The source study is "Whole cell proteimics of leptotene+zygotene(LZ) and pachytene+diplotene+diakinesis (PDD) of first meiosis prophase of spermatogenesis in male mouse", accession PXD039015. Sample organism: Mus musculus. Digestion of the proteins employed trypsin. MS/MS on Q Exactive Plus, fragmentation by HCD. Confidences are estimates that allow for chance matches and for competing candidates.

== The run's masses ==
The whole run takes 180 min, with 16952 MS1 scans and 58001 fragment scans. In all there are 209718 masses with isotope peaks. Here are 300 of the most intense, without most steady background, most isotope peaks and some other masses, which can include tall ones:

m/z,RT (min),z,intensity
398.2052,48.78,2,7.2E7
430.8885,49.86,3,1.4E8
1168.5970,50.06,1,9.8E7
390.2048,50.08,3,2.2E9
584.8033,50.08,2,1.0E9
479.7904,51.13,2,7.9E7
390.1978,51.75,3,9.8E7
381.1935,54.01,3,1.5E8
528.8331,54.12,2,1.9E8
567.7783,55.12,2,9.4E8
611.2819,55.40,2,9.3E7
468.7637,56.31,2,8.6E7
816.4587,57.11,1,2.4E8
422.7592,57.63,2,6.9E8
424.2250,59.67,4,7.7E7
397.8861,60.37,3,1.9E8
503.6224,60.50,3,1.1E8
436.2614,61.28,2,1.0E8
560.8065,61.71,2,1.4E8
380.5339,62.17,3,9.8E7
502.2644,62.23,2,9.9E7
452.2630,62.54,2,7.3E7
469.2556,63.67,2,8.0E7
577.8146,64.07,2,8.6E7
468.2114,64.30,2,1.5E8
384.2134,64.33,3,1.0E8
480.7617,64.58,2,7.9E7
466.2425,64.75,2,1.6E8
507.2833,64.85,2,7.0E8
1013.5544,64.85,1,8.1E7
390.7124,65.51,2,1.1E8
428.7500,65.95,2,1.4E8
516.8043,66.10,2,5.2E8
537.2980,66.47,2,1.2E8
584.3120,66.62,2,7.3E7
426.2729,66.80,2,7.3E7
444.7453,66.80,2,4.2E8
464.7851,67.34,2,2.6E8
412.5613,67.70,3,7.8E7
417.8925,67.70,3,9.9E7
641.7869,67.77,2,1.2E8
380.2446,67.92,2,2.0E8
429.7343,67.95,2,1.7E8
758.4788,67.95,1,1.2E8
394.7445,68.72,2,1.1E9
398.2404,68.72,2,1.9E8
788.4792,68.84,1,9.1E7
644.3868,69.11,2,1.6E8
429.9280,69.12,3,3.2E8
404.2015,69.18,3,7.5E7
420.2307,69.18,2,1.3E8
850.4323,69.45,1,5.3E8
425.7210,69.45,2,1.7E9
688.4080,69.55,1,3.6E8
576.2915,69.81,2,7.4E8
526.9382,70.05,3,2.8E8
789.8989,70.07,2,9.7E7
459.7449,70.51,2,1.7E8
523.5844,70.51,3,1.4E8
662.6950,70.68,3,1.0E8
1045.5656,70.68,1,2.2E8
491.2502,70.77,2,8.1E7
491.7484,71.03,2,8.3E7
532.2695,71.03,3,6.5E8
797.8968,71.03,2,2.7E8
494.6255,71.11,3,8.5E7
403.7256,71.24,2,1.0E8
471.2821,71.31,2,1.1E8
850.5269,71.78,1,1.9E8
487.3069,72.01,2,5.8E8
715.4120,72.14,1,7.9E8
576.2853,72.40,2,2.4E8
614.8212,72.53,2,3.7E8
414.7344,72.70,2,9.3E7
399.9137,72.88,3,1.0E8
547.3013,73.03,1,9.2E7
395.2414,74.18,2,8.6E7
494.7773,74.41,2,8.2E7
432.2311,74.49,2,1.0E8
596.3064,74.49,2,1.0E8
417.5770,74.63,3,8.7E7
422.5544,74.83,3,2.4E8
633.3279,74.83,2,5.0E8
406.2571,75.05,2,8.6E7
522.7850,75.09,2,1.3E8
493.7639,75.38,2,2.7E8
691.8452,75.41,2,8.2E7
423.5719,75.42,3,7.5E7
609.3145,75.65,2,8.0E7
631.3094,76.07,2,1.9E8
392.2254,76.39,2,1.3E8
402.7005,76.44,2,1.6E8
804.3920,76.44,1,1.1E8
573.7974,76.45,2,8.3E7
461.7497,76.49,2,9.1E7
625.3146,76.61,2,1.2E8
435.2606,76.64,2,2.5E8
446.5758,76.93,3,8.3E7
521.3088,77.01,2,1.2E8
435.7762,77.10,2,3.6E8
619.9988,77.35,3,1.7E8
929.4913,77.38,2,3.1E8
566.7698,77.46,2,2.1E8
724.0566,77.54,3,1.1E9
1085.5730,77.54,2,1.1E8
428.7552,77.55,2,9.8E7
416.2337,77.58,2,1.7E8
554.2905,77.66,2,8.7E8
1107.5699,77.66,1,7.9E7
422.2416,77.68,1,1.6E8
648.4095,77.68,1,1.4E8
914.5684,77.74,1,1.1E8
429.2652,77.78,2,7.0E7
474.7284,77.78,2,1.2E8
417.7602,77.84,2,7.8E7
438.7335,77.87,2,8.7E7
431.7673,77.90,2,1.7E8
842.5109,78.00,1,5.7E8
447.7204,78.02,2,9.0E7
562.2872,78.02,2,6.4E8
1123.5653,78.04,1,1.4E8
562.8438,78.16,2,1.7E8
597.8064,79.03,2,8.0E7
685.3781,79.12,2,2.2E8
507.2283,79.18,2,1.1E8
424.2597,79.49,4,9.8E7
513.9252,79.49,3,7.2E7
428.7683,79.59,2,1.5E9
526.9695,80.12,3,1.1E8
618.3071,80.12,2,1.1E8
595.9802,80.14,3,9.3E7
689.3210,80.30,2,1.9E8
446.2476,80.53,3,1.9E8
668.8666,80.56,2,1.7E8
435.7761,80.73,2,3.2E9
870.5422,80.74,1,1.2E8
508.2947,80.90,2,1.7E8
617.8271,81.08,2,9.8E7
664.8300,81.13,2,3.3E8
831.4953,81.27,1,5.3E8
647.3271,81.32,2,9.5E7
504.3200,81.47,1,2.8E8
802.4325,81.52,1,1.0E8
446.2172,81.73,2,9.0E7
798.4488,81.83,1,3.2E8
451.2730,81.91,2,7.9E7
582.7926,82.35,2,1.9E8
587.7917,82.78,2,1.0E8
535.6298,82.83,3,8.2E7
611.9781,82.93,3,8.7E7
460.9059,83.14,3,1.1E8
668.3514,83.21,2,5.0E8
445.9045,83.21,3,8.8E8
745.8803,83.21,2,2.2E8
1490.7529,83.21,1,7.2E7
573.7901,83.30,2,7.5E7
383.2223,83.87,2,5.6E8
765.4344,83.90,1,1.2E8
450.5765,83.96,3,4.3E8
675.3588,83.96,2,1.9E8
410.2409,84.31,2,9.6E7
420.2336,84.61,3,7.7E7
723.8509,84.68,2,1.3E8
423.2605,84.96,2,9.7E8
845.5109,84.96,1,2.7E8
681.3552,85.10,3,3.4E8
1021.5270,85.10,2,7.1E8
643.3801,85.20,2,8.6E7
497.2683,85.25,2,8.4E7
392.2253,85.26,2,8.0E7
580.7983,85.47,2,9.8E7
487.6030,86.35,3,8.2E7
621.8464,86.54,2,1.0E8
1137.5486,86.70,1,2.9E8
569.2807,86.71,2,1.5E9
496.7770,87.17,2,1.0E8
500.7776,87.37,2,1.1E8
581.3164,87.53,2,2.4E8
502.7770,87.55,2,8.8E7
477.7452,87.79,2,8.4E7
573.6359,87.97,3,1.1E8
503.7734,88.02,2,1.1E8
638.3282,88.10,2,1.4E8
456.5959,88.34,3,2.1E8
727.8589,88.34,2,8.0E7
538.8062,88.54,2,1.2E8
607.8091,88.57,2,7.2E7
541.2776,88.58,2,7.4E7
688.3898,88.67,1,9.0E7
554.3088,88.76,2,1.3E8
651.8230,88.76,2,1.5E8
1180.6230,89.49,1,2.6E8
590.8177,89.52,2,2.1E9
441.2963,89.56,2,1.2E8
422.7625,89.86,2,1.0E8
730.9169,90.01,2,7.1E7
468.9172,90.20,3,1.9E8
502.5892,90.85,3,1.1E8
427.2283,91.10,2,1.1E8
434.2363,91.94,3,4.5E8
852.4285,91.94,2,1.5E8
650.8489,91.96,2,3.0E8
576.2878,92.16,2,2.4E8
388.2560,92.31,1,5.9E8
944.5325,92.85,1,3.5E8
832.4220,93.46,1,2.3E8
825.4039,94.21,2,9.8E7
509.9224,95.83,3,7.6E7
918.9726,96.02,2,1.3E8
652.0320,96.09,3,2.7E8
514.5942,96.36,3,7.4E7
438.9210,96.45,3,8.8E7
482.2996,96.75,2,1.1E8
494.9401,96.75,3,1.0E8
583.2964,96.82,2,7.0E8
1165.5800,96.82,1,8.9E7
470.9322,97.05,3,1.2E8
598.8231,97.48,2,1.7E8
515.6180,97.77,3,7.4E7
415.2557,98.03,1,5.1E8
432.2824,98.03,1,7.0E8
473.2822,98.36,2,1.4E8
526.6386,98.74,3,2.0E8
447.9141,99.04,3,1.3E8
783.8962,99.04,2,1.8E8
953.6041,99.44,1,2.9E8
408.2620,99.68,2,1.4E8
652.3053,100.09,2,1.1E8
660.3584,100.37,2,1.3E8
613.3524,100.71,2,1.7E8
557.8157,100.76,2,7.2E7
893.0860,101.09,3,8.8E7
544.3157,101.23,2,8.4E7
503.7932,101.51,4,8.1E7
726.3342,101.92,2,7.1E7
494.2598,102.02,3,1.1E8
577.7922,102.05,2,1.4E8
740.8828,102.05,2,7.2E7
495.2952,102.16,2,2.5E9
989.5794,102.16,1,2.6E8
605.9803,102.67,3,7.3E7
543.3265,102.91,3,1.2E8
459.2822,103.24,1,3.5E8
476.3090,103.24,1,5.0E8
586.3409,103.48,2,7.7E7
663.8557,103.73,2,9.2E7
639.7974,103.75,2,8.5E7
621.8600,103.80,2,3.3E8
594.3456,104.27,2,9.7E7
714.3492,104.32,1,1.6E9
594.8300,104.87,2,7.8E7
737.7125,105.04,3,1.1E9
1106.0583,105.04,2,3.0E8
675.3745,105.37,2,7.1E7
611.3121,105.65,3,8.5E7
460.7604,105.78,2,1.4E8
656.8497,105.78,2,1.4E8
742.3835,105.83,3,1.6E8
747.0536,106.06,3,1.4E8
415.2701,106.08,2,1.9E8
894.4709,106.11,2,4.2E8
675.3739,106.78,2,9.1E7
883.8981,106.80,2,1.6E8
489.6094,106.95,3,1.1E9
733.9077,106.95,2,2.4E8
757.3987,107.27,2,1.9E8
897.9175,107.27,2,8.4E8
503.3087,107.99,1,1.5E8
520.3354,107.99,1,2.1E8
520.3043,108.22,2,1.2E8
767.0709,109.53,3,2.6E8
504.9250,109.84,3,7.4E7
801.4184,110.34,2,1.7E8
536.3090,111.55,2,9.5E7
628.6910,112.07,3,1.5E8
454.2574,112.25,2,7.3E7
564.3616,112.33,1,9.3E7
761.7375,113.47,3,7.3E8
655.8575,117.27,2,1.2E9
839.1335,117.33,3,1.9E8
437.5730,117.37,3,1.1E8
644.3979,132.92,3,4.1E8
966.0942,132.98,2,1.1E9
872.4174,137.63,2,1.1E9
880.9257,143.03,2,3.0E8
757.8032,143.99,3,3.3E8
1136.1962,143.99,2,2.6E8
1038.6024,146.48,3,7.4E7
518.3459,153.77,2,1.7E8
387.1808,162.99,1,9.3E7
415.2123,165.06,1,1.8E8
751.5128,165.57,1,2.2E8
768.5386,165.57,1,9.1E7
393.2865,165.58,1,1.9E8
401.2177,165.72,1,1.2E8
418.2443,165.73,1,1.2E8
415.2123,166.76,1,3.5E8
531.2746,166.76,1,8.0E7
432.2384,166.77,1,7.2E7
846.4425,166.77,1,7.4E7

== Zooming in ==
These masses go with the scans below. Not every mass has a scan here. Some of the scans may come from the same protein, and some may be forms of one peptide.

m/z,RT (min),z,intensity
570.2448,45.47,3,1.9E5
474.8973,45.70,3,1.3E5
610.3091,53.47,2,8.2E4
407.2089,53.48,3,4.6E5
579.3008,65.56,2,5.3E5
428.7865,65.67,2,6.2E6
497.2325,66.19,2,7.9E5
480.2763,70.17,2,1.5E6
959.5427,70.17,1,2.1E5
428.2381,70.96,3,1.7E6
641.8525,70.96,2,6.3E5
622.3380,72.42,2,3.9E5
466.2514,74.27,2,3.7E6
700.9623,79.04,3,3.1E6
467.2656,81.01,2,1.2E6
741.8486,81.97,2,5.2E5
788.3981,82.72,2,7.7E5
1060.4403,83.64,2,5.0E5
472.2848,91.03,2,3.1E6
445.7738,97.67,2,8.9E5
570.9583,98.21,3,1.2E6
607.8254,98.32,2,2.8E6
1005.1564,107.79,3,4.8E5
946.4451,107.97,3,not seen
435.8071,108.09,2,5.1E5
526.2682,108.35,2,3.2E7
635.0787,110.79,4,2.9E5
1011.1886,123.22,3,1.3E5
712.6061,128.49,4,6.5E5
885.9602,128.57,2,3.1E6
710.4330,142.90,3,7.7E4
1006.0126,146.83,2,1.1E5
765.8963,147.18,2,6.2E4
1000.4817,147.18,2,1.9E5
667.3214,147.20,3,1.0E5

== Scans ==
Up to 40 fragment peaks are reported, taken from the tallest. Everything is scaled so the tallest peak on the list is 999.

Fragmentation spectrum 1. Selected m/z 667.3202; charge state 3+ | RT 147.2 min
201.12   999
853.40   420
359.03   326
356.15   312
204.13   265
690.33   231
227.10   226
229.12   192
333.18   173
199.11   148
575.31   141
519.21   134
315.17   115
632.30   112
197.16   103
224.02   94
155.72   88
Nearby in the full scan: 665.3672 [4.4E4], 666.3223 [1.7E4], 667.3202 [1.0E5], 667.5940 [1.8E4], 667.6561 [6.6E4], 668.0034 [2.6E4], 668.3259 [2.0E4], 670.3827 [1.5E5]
Top hit: DLPEEYLSSIYDEIEGK
Est. probability: 90%
Protein: Brefeldin A-inhibited guanine nucleotide-exchange protein 2 (Arfgef2, A2A5R2)
Matched peaks:
int(PE-CO)	199.11
a2	201.12
y2	204.13
int(PE)	227.10
b2	229.12
y3-H2O	315.17
y3	333.18
int(PEE)	356.15
int(PEEY)	519.21
y5	575.31
int(PEEYL)	632.30
y6	690.33
y7	853.40

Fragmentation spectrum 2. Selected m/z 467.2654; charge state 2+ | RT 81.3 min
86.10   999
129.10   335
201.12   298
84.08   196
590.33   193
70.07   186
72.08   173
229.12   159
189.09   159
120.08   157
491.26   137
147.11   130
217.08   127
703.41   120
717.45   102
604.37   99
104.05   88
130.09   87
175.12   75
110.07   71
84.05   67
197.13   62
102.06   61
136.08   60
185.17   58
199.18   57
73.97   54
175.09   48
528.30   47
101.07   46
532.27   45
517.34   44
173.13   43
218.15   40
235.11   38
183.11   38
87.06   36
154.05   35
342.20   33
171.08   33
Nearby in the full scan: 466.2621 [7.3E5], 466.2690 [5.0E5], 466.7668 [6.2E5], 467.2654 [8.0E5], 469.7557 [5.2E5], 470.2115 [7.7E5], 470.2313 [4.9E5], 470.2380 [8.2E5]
Top hit: SEISSVLAK
Est. probability: 90%
Protein: ATP-dependent DNA helicase DDX31 (Ddx31, Q6NZQ2)
Matched peaks:
immonium V	72.08
immonium E-H2O	84.05
immonium K-NH3	84.08
immonium L/I	86.10
immonium E	102.06
y1-H2O	129.10
y1-NH3	130.09
y1	147.11
a2	189.09
y2-NH3	201.12
b2	217.08
y2	218.15
y5	517.34
y6	604.37
y7	717.45

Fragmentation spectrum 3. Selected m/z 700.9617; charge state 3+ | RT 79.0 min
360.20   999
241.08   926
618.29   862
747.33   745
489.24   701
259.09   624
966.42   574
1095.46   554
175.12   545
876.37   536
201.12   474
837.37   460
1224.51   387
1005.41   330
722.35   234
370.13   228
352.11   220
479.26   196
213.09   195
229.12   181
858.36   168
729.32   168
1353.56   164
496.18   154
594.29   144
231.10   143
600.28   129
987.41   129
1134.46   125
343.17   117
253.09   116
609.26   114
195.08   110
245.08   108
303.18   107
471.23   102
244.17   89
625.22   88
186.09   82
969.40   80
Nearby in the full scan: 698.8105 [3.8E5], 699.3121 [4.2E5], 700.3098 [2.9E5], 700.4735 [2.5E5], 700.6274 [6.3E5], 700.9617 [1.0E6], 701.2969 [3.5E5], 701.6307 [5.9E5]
Top hit: no confident match

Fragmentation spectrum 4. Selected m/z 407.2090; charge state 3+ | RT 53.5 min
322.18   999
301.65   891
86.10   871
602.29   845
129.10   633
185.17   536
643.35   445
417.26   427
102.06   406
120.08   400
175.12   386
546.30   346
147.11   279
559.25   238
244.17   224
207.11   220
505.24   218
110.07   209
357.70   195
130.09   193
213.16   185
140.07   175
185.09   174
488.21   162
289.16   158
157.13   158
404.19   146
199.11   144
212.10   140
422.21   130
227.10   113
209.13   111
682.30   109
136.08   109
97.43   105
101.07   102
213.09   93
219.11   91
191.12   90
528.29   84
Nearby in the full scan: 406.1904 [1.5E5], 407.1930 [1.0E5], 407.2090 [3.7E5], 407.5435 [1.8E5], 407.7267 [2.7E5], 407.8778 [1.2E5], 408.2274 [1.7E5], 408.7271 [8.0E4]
Top hit: QTEFAPEGGKR
Est. probability: 99%
Protein: ARL14 effector protein (Arl14ep, Q8BIX3)
Matched peaks:
a1	101.07
immonium E	102.06
immonium F	120.08
y1	175.12
y4++	209.13
b2-H2O	212.10
b2-NH3	213.09
y6++	322.18
y7++	357.70
y4	417.26
b4-H2O	488.21
y5-H2O	528.29
y5	546.30
b5-H2O	559.25
y6	643.35

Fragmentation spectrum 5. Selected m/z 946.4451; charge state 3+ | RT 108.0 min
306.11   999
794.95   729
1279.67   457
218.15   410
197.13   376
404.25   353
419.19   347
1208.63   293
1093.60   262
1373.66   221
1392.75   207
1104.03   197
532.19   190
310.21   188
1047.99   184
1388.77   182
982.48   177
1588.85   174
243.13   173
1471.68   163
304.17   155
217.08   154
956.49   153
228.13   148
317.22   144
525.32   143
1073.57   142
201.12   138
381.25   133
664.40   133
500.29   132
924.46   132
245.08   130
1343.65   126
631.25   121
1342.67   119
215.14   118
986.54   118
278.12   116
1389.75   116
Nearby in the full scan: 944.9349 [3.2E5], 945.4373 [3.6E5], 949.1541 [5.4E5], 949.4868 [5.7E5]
Top hit: TDEDAVLMDGLTESDTASVNENGLGKR
Est. probability: 60%
Protein: a variant or close relative of RNA-binding protein FXR1 (Fxr1, Q61584), if the peptide is right
Matched peaks:
b2	217.08
b5	532.19
b6	631.25
y18++	924.46
y9	986.54
y10	1073.57
y21++	1104.03
y13-H2O	1342.67
y13-NH3	1343.65
Likely co-fragmented peptide: FGVPVIADGGIQNVGHIAK (2+), giving y2 218.15, b3 304.17, b5 500.29, y11 1093.60, y12 1208.63, y13 1279.67, y14 1392.75

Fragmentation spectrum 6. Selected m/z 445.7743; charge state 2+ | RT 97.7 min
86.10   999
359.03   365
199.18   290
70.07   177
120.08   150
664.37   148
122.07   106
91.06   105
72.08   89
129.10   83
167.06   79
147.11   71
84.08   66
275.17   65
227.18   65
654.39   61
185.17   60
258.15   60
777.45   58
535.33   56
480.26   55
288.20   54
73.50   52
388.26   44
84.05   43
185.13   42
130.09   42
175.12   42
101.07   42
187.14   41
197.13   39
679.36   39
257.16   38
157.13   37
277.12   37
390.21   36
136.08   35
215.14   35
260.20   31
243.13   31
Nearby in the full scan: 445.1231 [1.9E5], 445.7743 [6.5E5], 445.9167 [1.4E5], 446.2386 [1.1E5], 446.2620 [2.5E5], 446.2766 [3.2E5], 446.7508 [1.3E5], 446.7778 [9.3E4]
Top hit: LLEFIQK
Est. probability: 99%
Protein: Elongator complex protein 4 (Elp4, Q9ER73)
Matched peaks:
immonium E-H2O	84.05
immonium K-NH3	84.08
immonium L/I	86.10
immonium Q	101.07
immonium F	120.08
y1-H2O	129.10
y1-NH3	130.09
y1	147.11
a2	199.18
int(LE-CO)	215.14
b2	227.18
int(LE)	243.13
y2-H2O	257.16
y2-NH3	258.15
y2	275.17
int(EF)	277.12
y3	388.26
int(LEF)	390.21
y4	535.33
y5	664.37
y6	777.45

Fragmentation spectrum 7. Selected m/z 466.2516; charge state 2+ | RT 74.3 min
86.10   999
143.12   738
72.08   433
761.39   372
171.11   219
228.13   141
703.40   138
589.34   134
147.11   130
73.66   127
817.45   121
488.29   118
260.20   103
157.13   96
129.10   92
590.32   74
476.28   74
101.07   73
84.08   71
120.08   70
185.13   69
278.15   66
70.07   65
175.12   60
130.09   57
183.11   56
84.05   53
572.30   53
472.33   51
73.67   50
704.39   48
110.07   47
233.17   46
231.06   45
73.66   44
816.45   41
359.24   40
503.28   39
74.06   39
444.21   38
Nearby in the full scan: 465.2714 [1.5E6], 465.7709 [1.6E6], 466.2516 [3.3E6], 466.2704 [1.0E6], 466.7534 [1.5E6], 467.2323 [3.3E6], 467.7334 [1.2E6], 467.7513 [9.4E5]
Top hit: AVGDTPIMK
Est. probability: 99%
Protein: Ubiquitin-like protein ATG12 (Atg12, Q9CQY1)
Matched peaks:
immonium P	70.07
immonium V	72.08
immonium T	74.06
immonium K-NH3	84.08
immonium L/I	86.10
y1-H2O	129.10
y1-NH3	130.09
a2	143.12
y1	147.11
b2	171.11
b3	228.13
y2	278.15
b5	444.21
y4	488.29
y5	589.34
y7	761.39

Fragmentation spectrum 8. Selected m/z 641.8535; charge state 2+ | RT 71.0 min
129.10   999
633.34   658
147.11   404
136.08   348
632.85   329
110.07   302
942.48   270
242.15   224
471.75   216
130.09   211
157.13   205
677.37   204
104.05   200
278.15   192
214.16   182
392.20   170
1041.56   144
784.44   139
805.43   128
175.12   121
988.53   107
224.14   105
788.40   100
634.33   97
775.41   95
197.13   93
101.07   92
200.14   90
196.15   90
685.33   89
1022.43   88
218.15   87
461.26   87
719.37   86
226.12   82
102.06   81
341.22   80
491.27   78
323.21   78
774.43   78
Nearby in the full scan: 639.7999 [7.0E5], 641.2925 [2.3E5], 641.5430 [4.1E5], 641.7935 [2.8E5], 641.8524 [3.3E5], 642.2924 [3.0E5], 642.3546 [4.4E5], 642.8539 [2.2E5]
Top hit: QLVHQSVVNMK
Est. probability: 99%
Protein: Cyclin-dependent kinase 12 (Cdk12, Q14AX6)
Matched peaks:
a1	101.07
immonium M	104.05
immonium H	110.07
y1-H2O	129.10
y1-NH3	130.09
y1	147.11
a2	214.16
b2-H2O	224.14
b2	242.15
y2	278.15
b3-H2O	323.21
b3	341.22
y3	392.20
b4-NH3	461.26
y8++	471.75
y4	491.27
prec-H2O++	632.85
prec-NH3++	633.34
y6	677.37
b7-H2O	774.43
b7-NH3	775.41
y7-NH3	788.40
y7	805.43
y8	942.48
b9-NH3	988.53
y9	1041.56

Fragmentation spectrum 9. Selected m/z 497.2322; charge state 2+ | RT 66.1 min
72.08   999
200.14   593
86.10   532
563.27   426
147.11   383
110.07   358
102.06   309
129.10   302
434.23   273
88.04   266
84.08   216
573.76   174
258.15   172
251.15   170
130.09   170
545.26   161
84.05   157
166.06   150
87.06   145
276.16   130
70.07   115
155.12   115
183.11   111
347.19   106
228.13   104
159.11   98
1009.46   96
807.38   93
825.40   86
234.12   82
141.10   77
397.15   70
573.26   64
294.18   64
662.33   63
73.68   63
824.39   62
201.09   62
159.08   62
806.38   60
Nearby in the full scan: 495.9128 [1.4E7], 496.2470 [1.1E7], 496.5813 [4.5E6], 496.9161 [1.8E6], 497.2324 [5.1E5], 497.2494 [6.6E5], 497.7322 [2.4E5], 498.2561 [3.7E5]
Top hit: DPQTEEFK
Est. probability: 90%
Protein: 17S U2 SnRNP complex component HTATSF1 (Htatsf1, Q8BGC0)
Matched peaks:
immonium P	70.07
immonium E-H2O	84.05
immonium K-NH3	84.08
a1	88.04
immonium E	102.06
y1-H2O	129.10
y1-NH3	130.09
y1	147.11
y2	294.18
Likely co-fragmented peptide: NIIHGSDSVESAEK (3+), giving b2 228.13, y2 276.16, y3 347.19, y4 434.23, y5 563.27, y6 662.33, b8 824.39

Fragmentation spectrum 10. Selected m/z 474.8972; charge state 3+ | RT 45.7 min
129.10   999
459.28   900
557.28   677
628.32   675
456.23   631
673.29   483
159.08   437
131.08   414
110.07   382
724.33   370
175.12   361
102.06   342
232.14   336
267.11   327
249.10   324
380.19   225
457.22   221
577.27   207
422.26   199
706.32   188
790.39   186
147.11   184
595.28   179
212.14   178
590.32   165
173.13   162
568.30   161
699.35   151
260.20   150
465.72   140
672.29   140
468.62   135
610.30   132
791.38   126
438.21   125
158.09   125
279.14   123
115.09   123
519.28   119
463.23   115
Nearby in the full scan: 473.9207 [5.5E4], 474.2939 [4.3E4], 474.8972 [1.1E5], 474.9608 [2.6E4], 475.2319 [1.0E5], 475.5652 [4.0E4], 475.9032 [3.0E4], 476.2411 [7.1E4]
Top hit: EHLTNEAATGSHR
Est. probability: 99%
Protein: Uveal autoantigen with coiled-coil domains and ankyrin repeats (Uaca, Q8CGB3)
Matched peaks:
a1	102.06
immonium H	110.07
int(TG-CO)	131.08
y1-NH3	158.09
int(TG)	159.08
y1	175.12
b2-H2O	249.10
b2	267.11
y5++	279.14
b3	380.19
y4	456.23
b4-H2O	463.23
y5	557.28
b5-H2O	577.27
b5	595.28
y6-H2O	610.30
y6	628.32
y7	699.35
b6-H2O	706.32
b6	724.33

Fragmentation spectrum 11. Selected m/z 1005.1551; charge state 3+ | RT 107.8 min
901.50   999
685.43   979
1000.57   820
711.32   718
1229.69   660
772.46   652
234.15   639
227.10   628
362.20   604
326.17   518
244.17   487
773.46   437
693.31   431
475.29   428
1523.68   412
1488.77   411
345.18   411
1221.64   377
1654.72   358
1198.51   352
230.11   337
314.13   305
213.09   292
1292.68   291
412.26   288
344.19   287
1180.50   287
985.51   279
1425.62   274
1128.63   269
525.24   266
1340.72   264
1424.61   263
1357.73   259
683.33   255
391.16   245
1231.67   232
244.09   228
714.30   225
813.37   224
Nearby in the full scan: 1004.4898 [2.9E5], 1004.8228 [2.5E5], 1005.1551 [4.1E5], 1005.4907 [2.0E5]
Top hit: none found

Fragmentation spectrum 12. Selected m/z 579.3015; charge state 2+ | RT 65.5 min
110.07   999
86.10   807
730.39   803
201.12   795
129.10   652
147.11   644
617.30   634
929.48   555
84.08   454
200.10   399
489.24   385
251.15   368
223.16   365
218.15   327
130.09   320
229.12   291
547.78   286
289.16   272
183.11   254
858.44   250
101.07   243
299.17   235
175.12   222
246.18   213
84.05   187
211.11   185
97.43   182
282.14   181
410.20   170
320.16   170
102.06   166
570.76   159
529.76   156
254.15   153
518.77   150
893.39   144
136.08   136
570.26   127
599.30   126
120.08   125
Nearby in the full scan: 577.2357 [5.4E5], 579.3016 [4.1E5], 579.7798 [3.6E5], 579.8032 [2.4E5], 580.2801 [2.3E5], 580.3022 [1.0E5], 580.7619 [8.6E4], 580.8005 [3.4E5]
Top hit: EVAQLQAENR
Est. probability: 99%
Protein: Threonine--tRNA ligase 2, cytoplasmic (Tars3, Q8BLY2)
Matched peaks:
immonium E-H2O	84.05
immonium L/I	86.10
immonium Q	101.07
a1	102.06
y1	175.12
int(AQ)	200.10
a2	201.12
b2-H2O	211.11
b2	229.12
b3-H2O	282.14
y2	289.16
int(VAQ)	299.17
b4-H2O	410.20
y4	489.24
y5-H2O	599.30
y5	617.30
y6	730.39
y7	858.44
y8	929.48

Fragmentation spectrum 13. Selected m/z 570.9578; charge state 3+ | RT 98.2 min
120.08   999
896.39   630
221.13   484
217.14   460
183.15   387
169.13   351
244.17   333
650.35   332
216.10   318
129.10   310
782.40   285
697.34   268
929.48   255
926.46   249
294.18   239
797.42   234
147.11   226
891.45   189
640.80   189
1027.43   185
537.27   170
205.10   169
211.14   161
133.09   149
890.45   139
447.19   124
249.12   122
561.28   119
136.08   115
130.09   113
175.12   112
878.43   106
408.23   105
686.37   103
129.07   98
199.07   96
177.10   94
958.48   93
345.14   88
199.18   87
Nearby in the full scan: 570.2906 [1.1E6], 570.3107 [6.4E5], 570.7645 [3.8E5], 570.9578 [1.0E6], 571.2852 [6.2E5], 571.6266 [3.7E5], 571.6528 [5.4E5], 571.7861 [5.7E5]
Top hit: FGIIMRDPQTEEFK
Est. probability: 99%
Protein: 17S U2 SnRNP complex component HTATSF1 (Htatsf1, Q8BGC0)
Matched peaks:
immonium F	120.08
y1-H2O	129.10
y1-NH3	130.09
y1	147.11
a2	177.10
b2	205.10
y2	294.18
y10++	640.80
y11++	697.34
y13++	782.40
y7	878.43

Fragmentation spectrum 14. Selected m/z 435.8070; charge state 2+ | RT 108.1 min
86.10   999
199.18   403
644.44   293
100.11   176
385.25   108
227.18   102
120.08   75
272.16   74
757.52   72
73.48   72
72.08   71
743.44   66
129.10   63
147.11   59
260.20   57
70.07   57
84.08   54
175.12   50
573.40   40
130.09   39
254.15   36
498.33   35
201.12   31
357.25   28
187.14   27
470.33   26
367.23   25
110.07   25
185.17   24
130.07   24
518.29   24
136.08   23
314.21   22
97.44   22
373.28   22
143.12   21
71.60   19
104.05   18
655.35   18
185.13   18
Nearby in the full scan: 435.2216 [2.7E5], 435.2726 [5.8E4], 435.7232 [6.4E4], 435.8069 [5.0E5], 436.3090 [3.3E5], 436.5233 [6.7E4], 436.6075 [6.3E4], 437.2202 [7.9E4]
Top hit: LLASLLIK
Est. probability: 50%
Close rivals: LLASILLK (prob. 50%)
I/L variants: identical fragment masses.
Protein: Brefeldin A-inhibited guanine nucleotide-exchange protein 2 (Arfgef2, A2A5R2)
Matched peaks (first sequence):
immonium K-NH3	84.08
immonium L/I	86.10
y1-H2O	129.10
y1-NH3	130.09
y1	147.11
int(LA)	185.13
a2	199.18
int(SL)	201.12
b2	227.18
int(LAS-H2O)	254.15
y2	260.20
int(LAS)	272.16
y6-NH3++	314.21
a4	357.25
b4-H2O	367.23
y3	373.28
b4	385.25
a5	470.33
b5	498.33
y5	573.40
y6	644.44
y7	757.52

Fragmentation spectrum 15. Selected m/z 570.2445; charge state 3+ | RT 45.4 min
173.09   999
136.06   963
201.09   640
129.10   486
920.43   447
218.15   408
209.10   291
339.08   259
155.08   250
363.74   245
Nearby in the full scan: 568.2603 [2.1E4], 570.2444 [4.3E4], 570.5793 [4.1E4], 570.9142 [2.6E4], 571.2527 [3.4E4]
Top hit: AEEGGESEGDASEKDAK
Est. probability: 60%
Protein: 17S U2 SnRNP complex component HTATSF1 (Htatsf1, Q8BGC0), if the peptide is right
Matched peaks:
y1-H2O	129.10
a2	173.09
b2	201.09
y2	218.15
y9	920.43

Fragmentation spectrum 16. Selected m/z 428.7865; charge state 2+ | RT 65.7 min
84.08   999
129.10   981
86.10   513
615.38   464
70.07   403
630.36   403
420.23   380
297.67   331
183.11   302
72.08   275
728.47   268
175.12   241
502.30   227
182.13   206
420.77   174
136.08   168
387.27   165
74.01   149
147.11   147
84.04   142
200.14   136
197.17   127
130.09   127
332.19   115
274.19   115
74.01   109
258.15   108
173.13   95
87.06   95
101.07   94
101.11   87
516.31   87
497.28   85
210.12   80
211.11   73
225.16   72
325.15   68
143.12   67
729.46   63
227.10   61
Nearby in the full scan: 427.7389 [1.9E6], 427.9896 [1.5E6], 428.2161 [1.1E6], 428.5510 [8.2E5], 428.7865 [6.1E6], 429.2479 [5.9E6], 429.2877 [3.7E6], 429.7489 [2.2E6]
Top hit: KLIDIVR
Est. probability: 50%
Close rivals: KIIDLVR (prob. 50%)
I/L variants: identical fragment masses.
Protein: Zinc finger and BTB domain containing 21 (Zbtb21, E9Q444)
Matched peaks (first sequence):
immonium V	72.08
immonium K-NH3	84.08
immonium L/I	86.10
a1	101.11
y1	175.12
b2-NH3	225.16
y2	274.19
y3	387.27
y4	502.30
y5	615.38
y6	728.47

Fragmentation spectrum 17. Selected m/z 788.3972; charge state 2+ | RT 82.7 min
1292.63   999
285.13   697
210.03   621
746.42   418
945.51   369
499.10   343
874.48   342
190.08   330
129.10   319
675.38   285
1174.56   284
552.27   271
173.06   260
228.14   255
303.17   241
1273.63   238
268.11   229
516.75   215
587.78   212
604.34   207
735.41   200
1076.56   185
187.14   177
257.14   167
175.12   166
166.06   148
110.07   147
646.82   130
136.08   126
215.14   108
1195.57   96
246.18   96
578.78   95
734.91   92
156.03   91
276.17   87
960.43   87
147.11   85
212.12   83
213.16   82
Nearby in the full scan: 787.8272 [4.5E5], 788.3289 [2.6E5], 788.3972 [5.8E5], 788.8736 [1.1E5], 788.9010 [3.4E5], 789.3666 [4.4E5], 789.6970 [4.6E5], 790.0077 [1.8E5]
Top hit: TLKEDSTQEAAVLNG
Est. probability: 90%
Protein: RNA-binding protein FXR1 (Fxr1, Q61584)
Matched peaks:
y2-NH3	173.06
a2	187.14
y2	190.08
b2	215.14
y3	303.17
b9++	516.75
b10++	552.27
b11-H2O++	578.78
b11++	587.78
b11	1174.56
b12	1273.63

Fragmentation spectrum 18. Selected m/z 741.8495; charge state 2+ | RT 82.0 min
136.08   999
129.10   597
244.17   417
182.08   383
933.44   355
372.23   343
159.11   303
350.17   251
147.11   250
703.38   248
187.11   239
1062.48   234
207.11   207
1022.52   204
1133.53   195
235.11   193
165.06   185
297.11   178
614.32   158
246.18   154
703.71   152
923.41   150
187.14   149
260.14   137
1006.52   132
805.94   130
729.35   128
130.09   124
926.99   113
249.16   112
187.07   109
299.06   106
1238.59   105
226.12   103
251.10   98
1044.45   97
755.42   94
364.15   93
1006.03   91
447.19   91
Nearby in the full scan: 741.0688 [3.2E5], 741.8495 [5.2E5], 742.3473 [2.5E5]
Top hit: SVYAEGFDGANPQK
Est. probability: 99%
Protein: Elongator complex protein 4 (Elp4, Q9ER73)
Matched peaks:
y1-H2O	129.10
y1-NH3	130.09
immonium Y	136.08
y1	147.11
a2	159.11
int(EG)	187.07
b2	187.11
int(YA-CO)	207.11
int(PQ)	226.12
int(YA)	235.11
b3	350.17
int(YAE)	364.15
y3	372.23
y6	614.32
y7	729.35
y9	933.44
y10	1062.48
y11	1133.53

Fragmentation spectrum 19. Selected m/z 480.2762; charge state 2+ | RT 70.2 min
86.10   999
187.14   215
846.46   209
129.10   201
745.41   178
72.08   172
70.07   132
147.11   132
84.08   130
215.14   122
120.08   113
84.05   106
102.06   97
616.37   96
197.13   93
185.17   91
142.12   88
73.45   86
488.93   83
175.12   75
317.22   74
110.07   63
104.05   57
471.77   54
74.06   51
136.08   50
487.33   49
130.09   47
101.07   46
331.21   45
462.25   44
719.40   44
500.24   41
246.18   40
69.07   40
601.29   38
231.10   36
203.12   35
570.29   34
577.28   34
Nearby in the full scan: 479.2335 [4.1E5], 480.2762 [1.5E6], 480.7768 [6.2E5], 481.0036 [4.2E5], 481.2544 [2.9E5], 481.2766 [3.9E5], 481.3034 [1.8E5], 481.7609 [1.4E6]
Top hit: ITEEAVAVK
Est. probability: 99%
Protein: Serine/threonine-protein kinase Chk1 (Chek1, O35280)
Matched peaks:
immonium V	72.08
immonium T	74.06
immonium E-H2O	84.05
immonium K-NH3	84.08
immonium L/I	86.10
immonium E	102.06
y1-H2O	129.10
y1-NH3	130.09
y1	147.11
a2	187.14
b2-H2O	197.13
b2	215.14
int(TE)	231.10
y2	246.18
y3	317.22
y5	487.33
y6	616.37
y7	745.41
y8	846.46

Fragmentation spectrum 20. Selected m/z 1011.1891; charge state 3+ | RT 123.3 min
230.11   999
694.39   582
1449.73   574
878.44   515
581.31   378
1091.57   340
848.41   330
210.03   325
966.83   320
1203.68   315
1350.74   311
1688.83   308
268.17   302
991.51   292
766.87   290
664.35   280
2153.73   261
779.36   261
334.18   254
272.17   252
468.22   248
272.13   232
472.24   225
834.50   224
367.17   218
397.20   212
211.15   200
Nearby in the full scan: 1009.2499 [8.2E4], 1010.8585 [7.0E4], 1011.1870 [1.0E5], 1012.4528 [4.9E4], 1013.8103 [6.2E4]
Top hit: no peptide assigned

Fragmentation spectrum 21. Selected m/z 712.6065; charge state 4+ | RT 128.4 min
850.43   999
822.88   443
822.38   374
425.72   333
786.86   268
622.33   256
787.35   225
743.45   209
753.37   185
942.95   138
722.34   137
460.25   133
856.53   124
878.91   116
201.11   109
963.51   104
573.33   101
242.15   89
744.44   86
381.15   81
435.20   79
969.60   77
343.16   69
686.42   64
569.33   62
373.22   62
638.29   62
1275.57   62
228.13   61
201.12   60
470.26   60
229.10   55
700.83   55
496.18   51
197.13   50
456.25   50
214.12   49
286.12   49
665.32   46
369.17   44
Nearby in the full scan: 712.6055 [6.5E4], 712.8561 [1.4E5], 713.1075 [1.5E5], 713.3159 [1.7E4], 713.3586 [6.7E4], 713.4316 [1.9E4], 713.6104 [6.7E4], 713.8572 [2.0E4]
Top hit: DQHDTFFLRDPAEALQLPMGYVQR
Est. probability: 90%
Protein: Phenylalanine--tRNA ligase alpha subunit (Farsa, Q8C0C7)
Matched peaks:
int(PM-CO)	201.11
int(VQ)	228.13
int(PM)	229.10
int(LQ)	242.15
int(PMG)	286.12
int(PAEA)	369.17
b3	381.15
y7++	425.72
b4	496.18
y5	622.33
b10++	638.29
b12++	722.34
y6	753.37
b13++	786.86
b14++	822.38
b14++ 13C	822.88
y7	850.43
b15++	878.91
b16++	942.95
y8	963.51
b10	1275.57

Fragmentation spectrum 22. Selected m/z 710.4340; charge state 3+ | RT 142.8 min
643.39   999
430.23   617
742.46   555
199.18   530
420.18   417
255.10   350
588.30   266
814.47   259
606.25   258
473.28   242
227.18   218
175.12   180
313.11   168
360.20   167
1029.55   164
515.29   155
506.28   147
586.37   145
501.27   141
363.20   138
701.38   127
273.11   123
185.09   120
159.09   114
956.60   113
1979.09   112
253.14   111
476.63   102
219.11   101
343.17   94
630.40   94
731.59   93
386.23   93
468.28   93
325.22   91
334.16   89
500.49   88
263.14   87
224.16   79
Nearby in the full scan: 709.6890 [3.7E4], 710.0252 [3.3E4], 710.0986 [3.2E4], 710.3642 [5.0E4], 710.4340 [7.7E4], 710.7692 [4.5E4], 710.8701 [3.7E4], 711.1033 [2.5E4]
Top hit: not identified

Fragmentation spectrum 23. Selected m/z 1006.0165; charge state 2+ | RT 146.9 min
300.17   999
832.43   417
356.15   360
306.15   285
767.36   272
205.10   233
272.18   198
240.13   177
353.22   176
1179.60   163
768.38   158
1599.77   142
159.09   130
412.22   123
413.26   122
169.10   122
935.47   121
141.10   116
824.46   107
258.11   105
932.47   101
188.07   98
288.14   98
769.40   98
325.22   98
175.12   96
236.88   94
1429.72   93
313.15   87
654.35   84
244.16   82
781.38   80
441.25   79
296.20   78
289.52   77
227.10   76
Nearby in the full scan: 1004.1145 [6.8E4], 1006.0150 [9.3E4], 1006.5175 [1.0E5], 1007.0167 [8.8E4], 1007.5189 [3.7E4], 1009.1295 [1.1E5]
Top hit: IWIPEEPSQVPAALSSTW
Est. probability: 90%
Protein: Brefeldin A-inhibited guanine nucleotide-exchange protein 2 (Arfgef2, A2A5R2)
Matched peaks:
int(PA-CO)	141.10
immonium W	159.09
int(PA)	169.10
y1	205.10
int(PE)	227.10
int(PAA)	240.13
a2	272.18
y2-H2O	288.14
b2	300.17
y2	306.15
int(PSQ)	313.15
int(PAAL)	353.22
int(PEE)	356.15
int(PSQV)	412.22
b3	413.26
y8	832.43
b10	1179.60

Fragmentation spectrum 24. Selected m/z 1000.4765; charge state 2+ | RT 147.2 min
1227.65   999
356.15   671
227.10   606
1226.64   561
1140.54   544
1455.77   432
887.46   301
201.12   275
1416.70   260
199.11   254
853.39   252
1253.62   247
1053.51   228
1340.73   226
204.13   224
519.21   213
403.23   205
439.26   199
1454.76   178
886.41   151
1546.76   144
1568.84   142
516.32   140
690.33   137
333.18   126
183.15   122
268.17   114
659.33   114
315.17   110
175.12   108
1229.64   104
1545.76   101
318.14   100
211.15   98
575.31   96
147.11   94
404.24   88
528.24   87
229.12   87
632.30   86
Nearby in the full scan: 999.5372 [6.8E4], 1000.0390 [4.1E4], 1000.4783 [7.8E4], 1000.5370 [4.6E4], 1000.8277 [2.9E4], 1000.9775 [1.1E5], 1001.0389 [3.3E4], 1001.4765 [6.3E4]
Same neutral mass as scan 1, in a different charge state and at about the same time. Recurring here: that scan's b2, y2, y3, y5, y6 and y7.
Top hit: DLPEEYLSSIYDEIEGK
Est. probability: 99%
Protein: Brefeldin A-inhibited guanine nucleotide-exchange protein 2 (Arfgef2, A2A5R2)
Matched peaks:
y1	147.11
a2	201.12
y2	204.13
b2	229.12
y3-H2O	315.17
y3	333.18
int(PEE)	356.15
int(PEEY)	519.21
y5	575.31
int(PEEYL)	632.30
y6	690.33
y7	853.39
y15++	886.41
y9	1053.51
y10	1140.54
y11	1253.62
y12	1416.70

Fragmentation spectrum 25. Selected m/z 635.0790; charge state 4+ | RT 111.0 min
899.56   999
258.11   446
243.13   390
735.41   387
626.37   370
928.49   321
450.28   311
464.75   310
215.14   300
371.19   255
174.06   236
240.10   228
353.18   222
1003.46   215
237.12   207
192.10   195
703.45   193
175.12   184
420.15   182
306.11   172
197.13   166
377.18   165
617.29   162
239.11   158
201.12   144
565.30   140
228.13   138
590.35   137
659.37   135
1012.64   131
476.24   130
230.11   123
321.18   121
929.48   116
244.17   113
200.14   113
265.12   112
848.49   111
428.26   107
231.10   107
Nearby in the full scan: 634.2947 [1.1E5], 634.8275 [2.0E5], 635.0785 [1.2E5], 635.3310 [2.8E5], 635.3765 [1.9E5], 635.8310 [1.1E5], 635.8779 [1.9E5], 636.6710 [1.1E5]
Top hit: TTIPHVLLTWRPAGMEEEVSDR
Est. probability: 60%
Protein: Brefeldin A-inhibited guanine nucleotide-exchange protein 2 (Arfgef2, A2A5R2), if the peptide is right
Matched peaks:
y1	175.12
y4-NH3++	230.11
y3	377.18
y4	476.24
b13-NH3++	735.41

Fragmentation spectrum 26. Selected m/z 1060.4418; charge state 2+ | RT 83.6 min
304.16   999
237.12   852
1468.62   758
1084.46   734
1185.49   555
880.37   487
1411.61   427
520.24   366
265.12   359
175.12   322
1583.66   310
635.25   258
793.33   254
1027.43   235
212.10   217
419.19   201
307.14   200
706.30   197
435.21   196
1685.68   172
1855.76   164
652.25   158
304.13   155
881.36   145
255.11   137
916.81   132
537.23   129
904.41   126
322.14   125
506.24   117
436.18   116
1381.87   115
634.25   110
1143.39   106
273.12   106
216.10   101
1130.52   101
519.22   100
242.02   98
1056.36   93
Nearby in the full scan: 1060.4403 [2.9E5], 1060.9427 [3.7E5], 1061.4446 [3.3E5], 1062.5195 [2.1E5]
Top hit: TYGNTDGPETGFSSADTDER
Est. probability: 99%
Protein: Cyclin-dependent kinase 12 (Cdk12, Q14AX6)
Matched peaks:
y1	175.12
int(NT)	216.10
a2	237.12
int(GNT-H2O)	255.11
b2	265.12
int(GNT)	273.12
b3-H2O	304.13
y2	304.16
b3	322.14
y3	419.19
b4	436.18
b5-H2O	519.22
y4	520.24
b5	537.23
b6-H2O	634.25
y5	635.25
b6	652.25
y6	706.30
y7	793.33
y8	880.37
y9	1027.43
y10	1084.46
y11	1185.49
y13	1411.61
y14	1468.62
y15	1583.66
y18	1855.76

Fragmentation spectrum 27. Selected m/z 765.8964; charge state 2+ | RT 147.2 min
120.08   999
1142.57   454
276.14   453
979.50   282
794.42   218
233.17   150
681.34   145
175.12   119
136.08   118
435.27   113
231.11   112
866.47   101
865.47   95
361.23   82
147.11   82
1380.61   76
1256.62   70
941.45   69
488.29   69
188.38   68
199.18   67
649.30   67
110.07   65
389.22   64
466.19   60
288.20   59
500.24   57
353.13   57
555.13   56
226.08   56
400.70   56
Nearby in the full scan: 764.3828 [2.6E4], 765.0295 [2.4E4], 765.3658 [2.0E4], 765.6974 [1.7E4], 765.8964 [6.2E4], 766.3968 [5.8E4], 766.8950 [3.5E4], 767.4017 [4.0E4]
Top hit: GAFIYNALMDFIR
Est. probability: 99%
Protein: Threonine--tRNA ligase 2, cytoplasmic (Tars3, Q8BLY2)
Matched peaks:
immonium F	120.08
immonium Y	136.08
y1	175.12
b3	276.14
y2	288.20
a4	361.23
b4	389.22
y3	435.27
b6-NH3	649.30
y5	681.34
y6	794.42
y7	865.47
y7 13C	866.47
y8	979.50
y9	1142.57

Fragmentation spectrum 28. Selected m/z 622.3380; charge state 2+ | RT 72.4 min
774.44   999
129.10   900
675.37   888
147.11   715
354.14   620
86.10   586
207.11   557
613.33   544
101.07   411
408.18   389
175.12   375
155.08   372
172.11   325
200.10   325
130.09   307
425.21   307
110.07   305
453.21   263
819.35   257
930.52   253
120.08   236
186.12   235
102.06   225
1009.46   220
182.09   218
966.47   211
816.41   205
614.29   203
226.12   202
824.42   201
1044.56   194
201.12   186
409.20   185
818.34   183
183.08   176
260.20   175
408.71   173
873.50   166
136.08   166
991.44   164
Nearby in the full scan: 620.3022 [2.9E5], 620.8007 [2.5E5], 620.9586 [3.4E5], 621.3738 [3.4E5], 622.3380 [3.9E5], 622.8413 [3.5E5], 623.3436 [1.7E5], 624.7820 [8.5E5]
Top hit: QANGVVGSEAAIK
Est. probability: 99%
Protein: Translocation protein SEC63 homolog (Sec63, Q8VHE0)
Matched peaks:
immonium L/I	86.10
a1	101.07
immonium E	102.06
y1-H2O	129.10
y1-NH3	130.09
y1	147.11
a2	172.11
b2-H2O	182.09
b2-NH3	183.08
b2	200.10
y2	260.20
b4-NH3	354.14
b5-NH3	453.21
prec-H2O++	613.33
y7	675.37
y8	774.44
y9	873.50
y10	930.52
b11-H2O	966.47
y11	1044.56

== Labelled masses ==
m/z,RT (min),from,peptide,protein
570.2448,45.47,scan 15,AEEGGESEGDASEKDAK (uncertain),"Htatsf1, if the peptide is right"
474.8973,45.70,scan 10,EHLTNEAATGSHR,Uaca
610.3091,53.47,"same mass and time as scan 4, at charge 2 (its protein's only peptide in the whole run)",QTEFAPEGGKR,Arl14ep (rests on one peptide)
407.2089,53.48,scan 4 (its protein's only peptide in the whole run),QTEFAPEGGKR,Arl14ep (rests on one peptide)
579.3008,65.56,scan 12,EVAQLQAENR,Tars3
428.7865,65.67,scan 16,KLIDIVR (I or L uncertain),Zbtb21
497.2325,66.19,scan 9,DPQTEEFK,Htatsf1
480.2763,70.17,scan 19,ITEEAVAVK,Chek1
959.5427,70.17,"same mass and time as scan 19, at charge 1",ITEEAVAVK,Chek1
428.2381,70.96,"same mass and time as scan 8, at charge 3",QLVHQSVVNMK,Cdk12
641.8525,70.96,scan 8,QLVHQSVVNMK,Cdk12
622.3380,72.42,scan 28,QANGVVGSEAAIK,Sec63
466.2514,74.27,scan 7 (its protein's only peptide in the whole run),AVGDTPIMK,Atg12 (rests on one peptide)
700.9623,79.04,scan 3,unlabelled,-
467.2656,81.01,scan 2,SEISSVLAK,Ddx31
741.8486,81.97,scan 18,SVYAEGFDGANPQK,Elp4
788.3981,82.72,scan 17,TLKEDSTQEAAVLNG,Fxr1
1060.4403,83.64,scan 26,TYGNTDGPETGFSSADTDER,Cdk12
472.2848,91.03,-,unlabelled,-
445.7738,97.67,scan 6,LLEFIQK,Elp4
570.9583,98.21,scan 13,FGIIMRDPQTEEFK,Htatsf1
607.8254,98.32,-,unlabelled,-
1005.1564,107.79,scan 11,unlabelled,-
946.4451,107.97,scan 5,TDEDAVLMDGLTESDTASVNENGLGKR (uncertain),"a variant or close relative of Fxr1, if the peptide is right"
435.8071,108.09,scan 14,LLASLLIK (I or L uncertain),Arfgef2
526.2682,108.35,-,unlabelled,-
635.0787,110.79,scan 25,TTIPHVLLTWRPAGMEEEVSDR (uncertain),"Arfgef2, if the peptide is right"
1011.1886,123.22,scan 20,unlabelled,-
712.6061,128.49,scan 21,DQHDTFFLRDPAEALQLPMGYVQR,Farsa
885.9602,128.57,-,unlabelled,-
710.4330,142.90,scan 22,unlabelled,-
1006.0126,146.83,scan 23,IWIPEEPSQVPAALSSTW,Arfgef2
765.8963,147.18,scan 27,GAFIYNALMDFIR,Tars3
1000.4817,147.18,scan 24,DLPEEYLSSIYDEIEGK,Arfgef2
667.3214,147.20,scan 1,DLPEEYLSSIYDEIEGK,Arfgef2

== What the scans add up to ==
- Scans 1, 14, 23 and 24: 3 peptides of Brefeldin A-inhibited guanine nucleotide-exchange protein 2 (Arfgef2, A2A5R2). These scans cover residues 816-832, 1552-1559 and 1775-1792 of its 1792 residues. Scan 25 may belong here too.
- Scans 6 and 18: 2 peptides of Elongator complex protein 4 (Elp4, Q9ER73). These scans cover residues 225-245 of its 422 residues.
- Scans 8 and 26: 2 peptides of Cyclin-dependent kinase 12 (Cdk12, Q14AX6). These scans cover residues 776-786 and 1333-1352 of its 1484 residues.
- Scans 9 and 13: 2 peptides of 17S U2 SnRNP complex component HTATSF1 (Htatsf1, Q8BGC0). These scans cover residues 157-170 of its 757 residues. Scan 15 may belong here too.
- Scans 12 and 27: 2 peptides of Threonine--tRNA ligase 2, cytoplasmic (Tars3, Q8BLY2). These scans cover residues 53-62 and 416-428 of its 790 residues.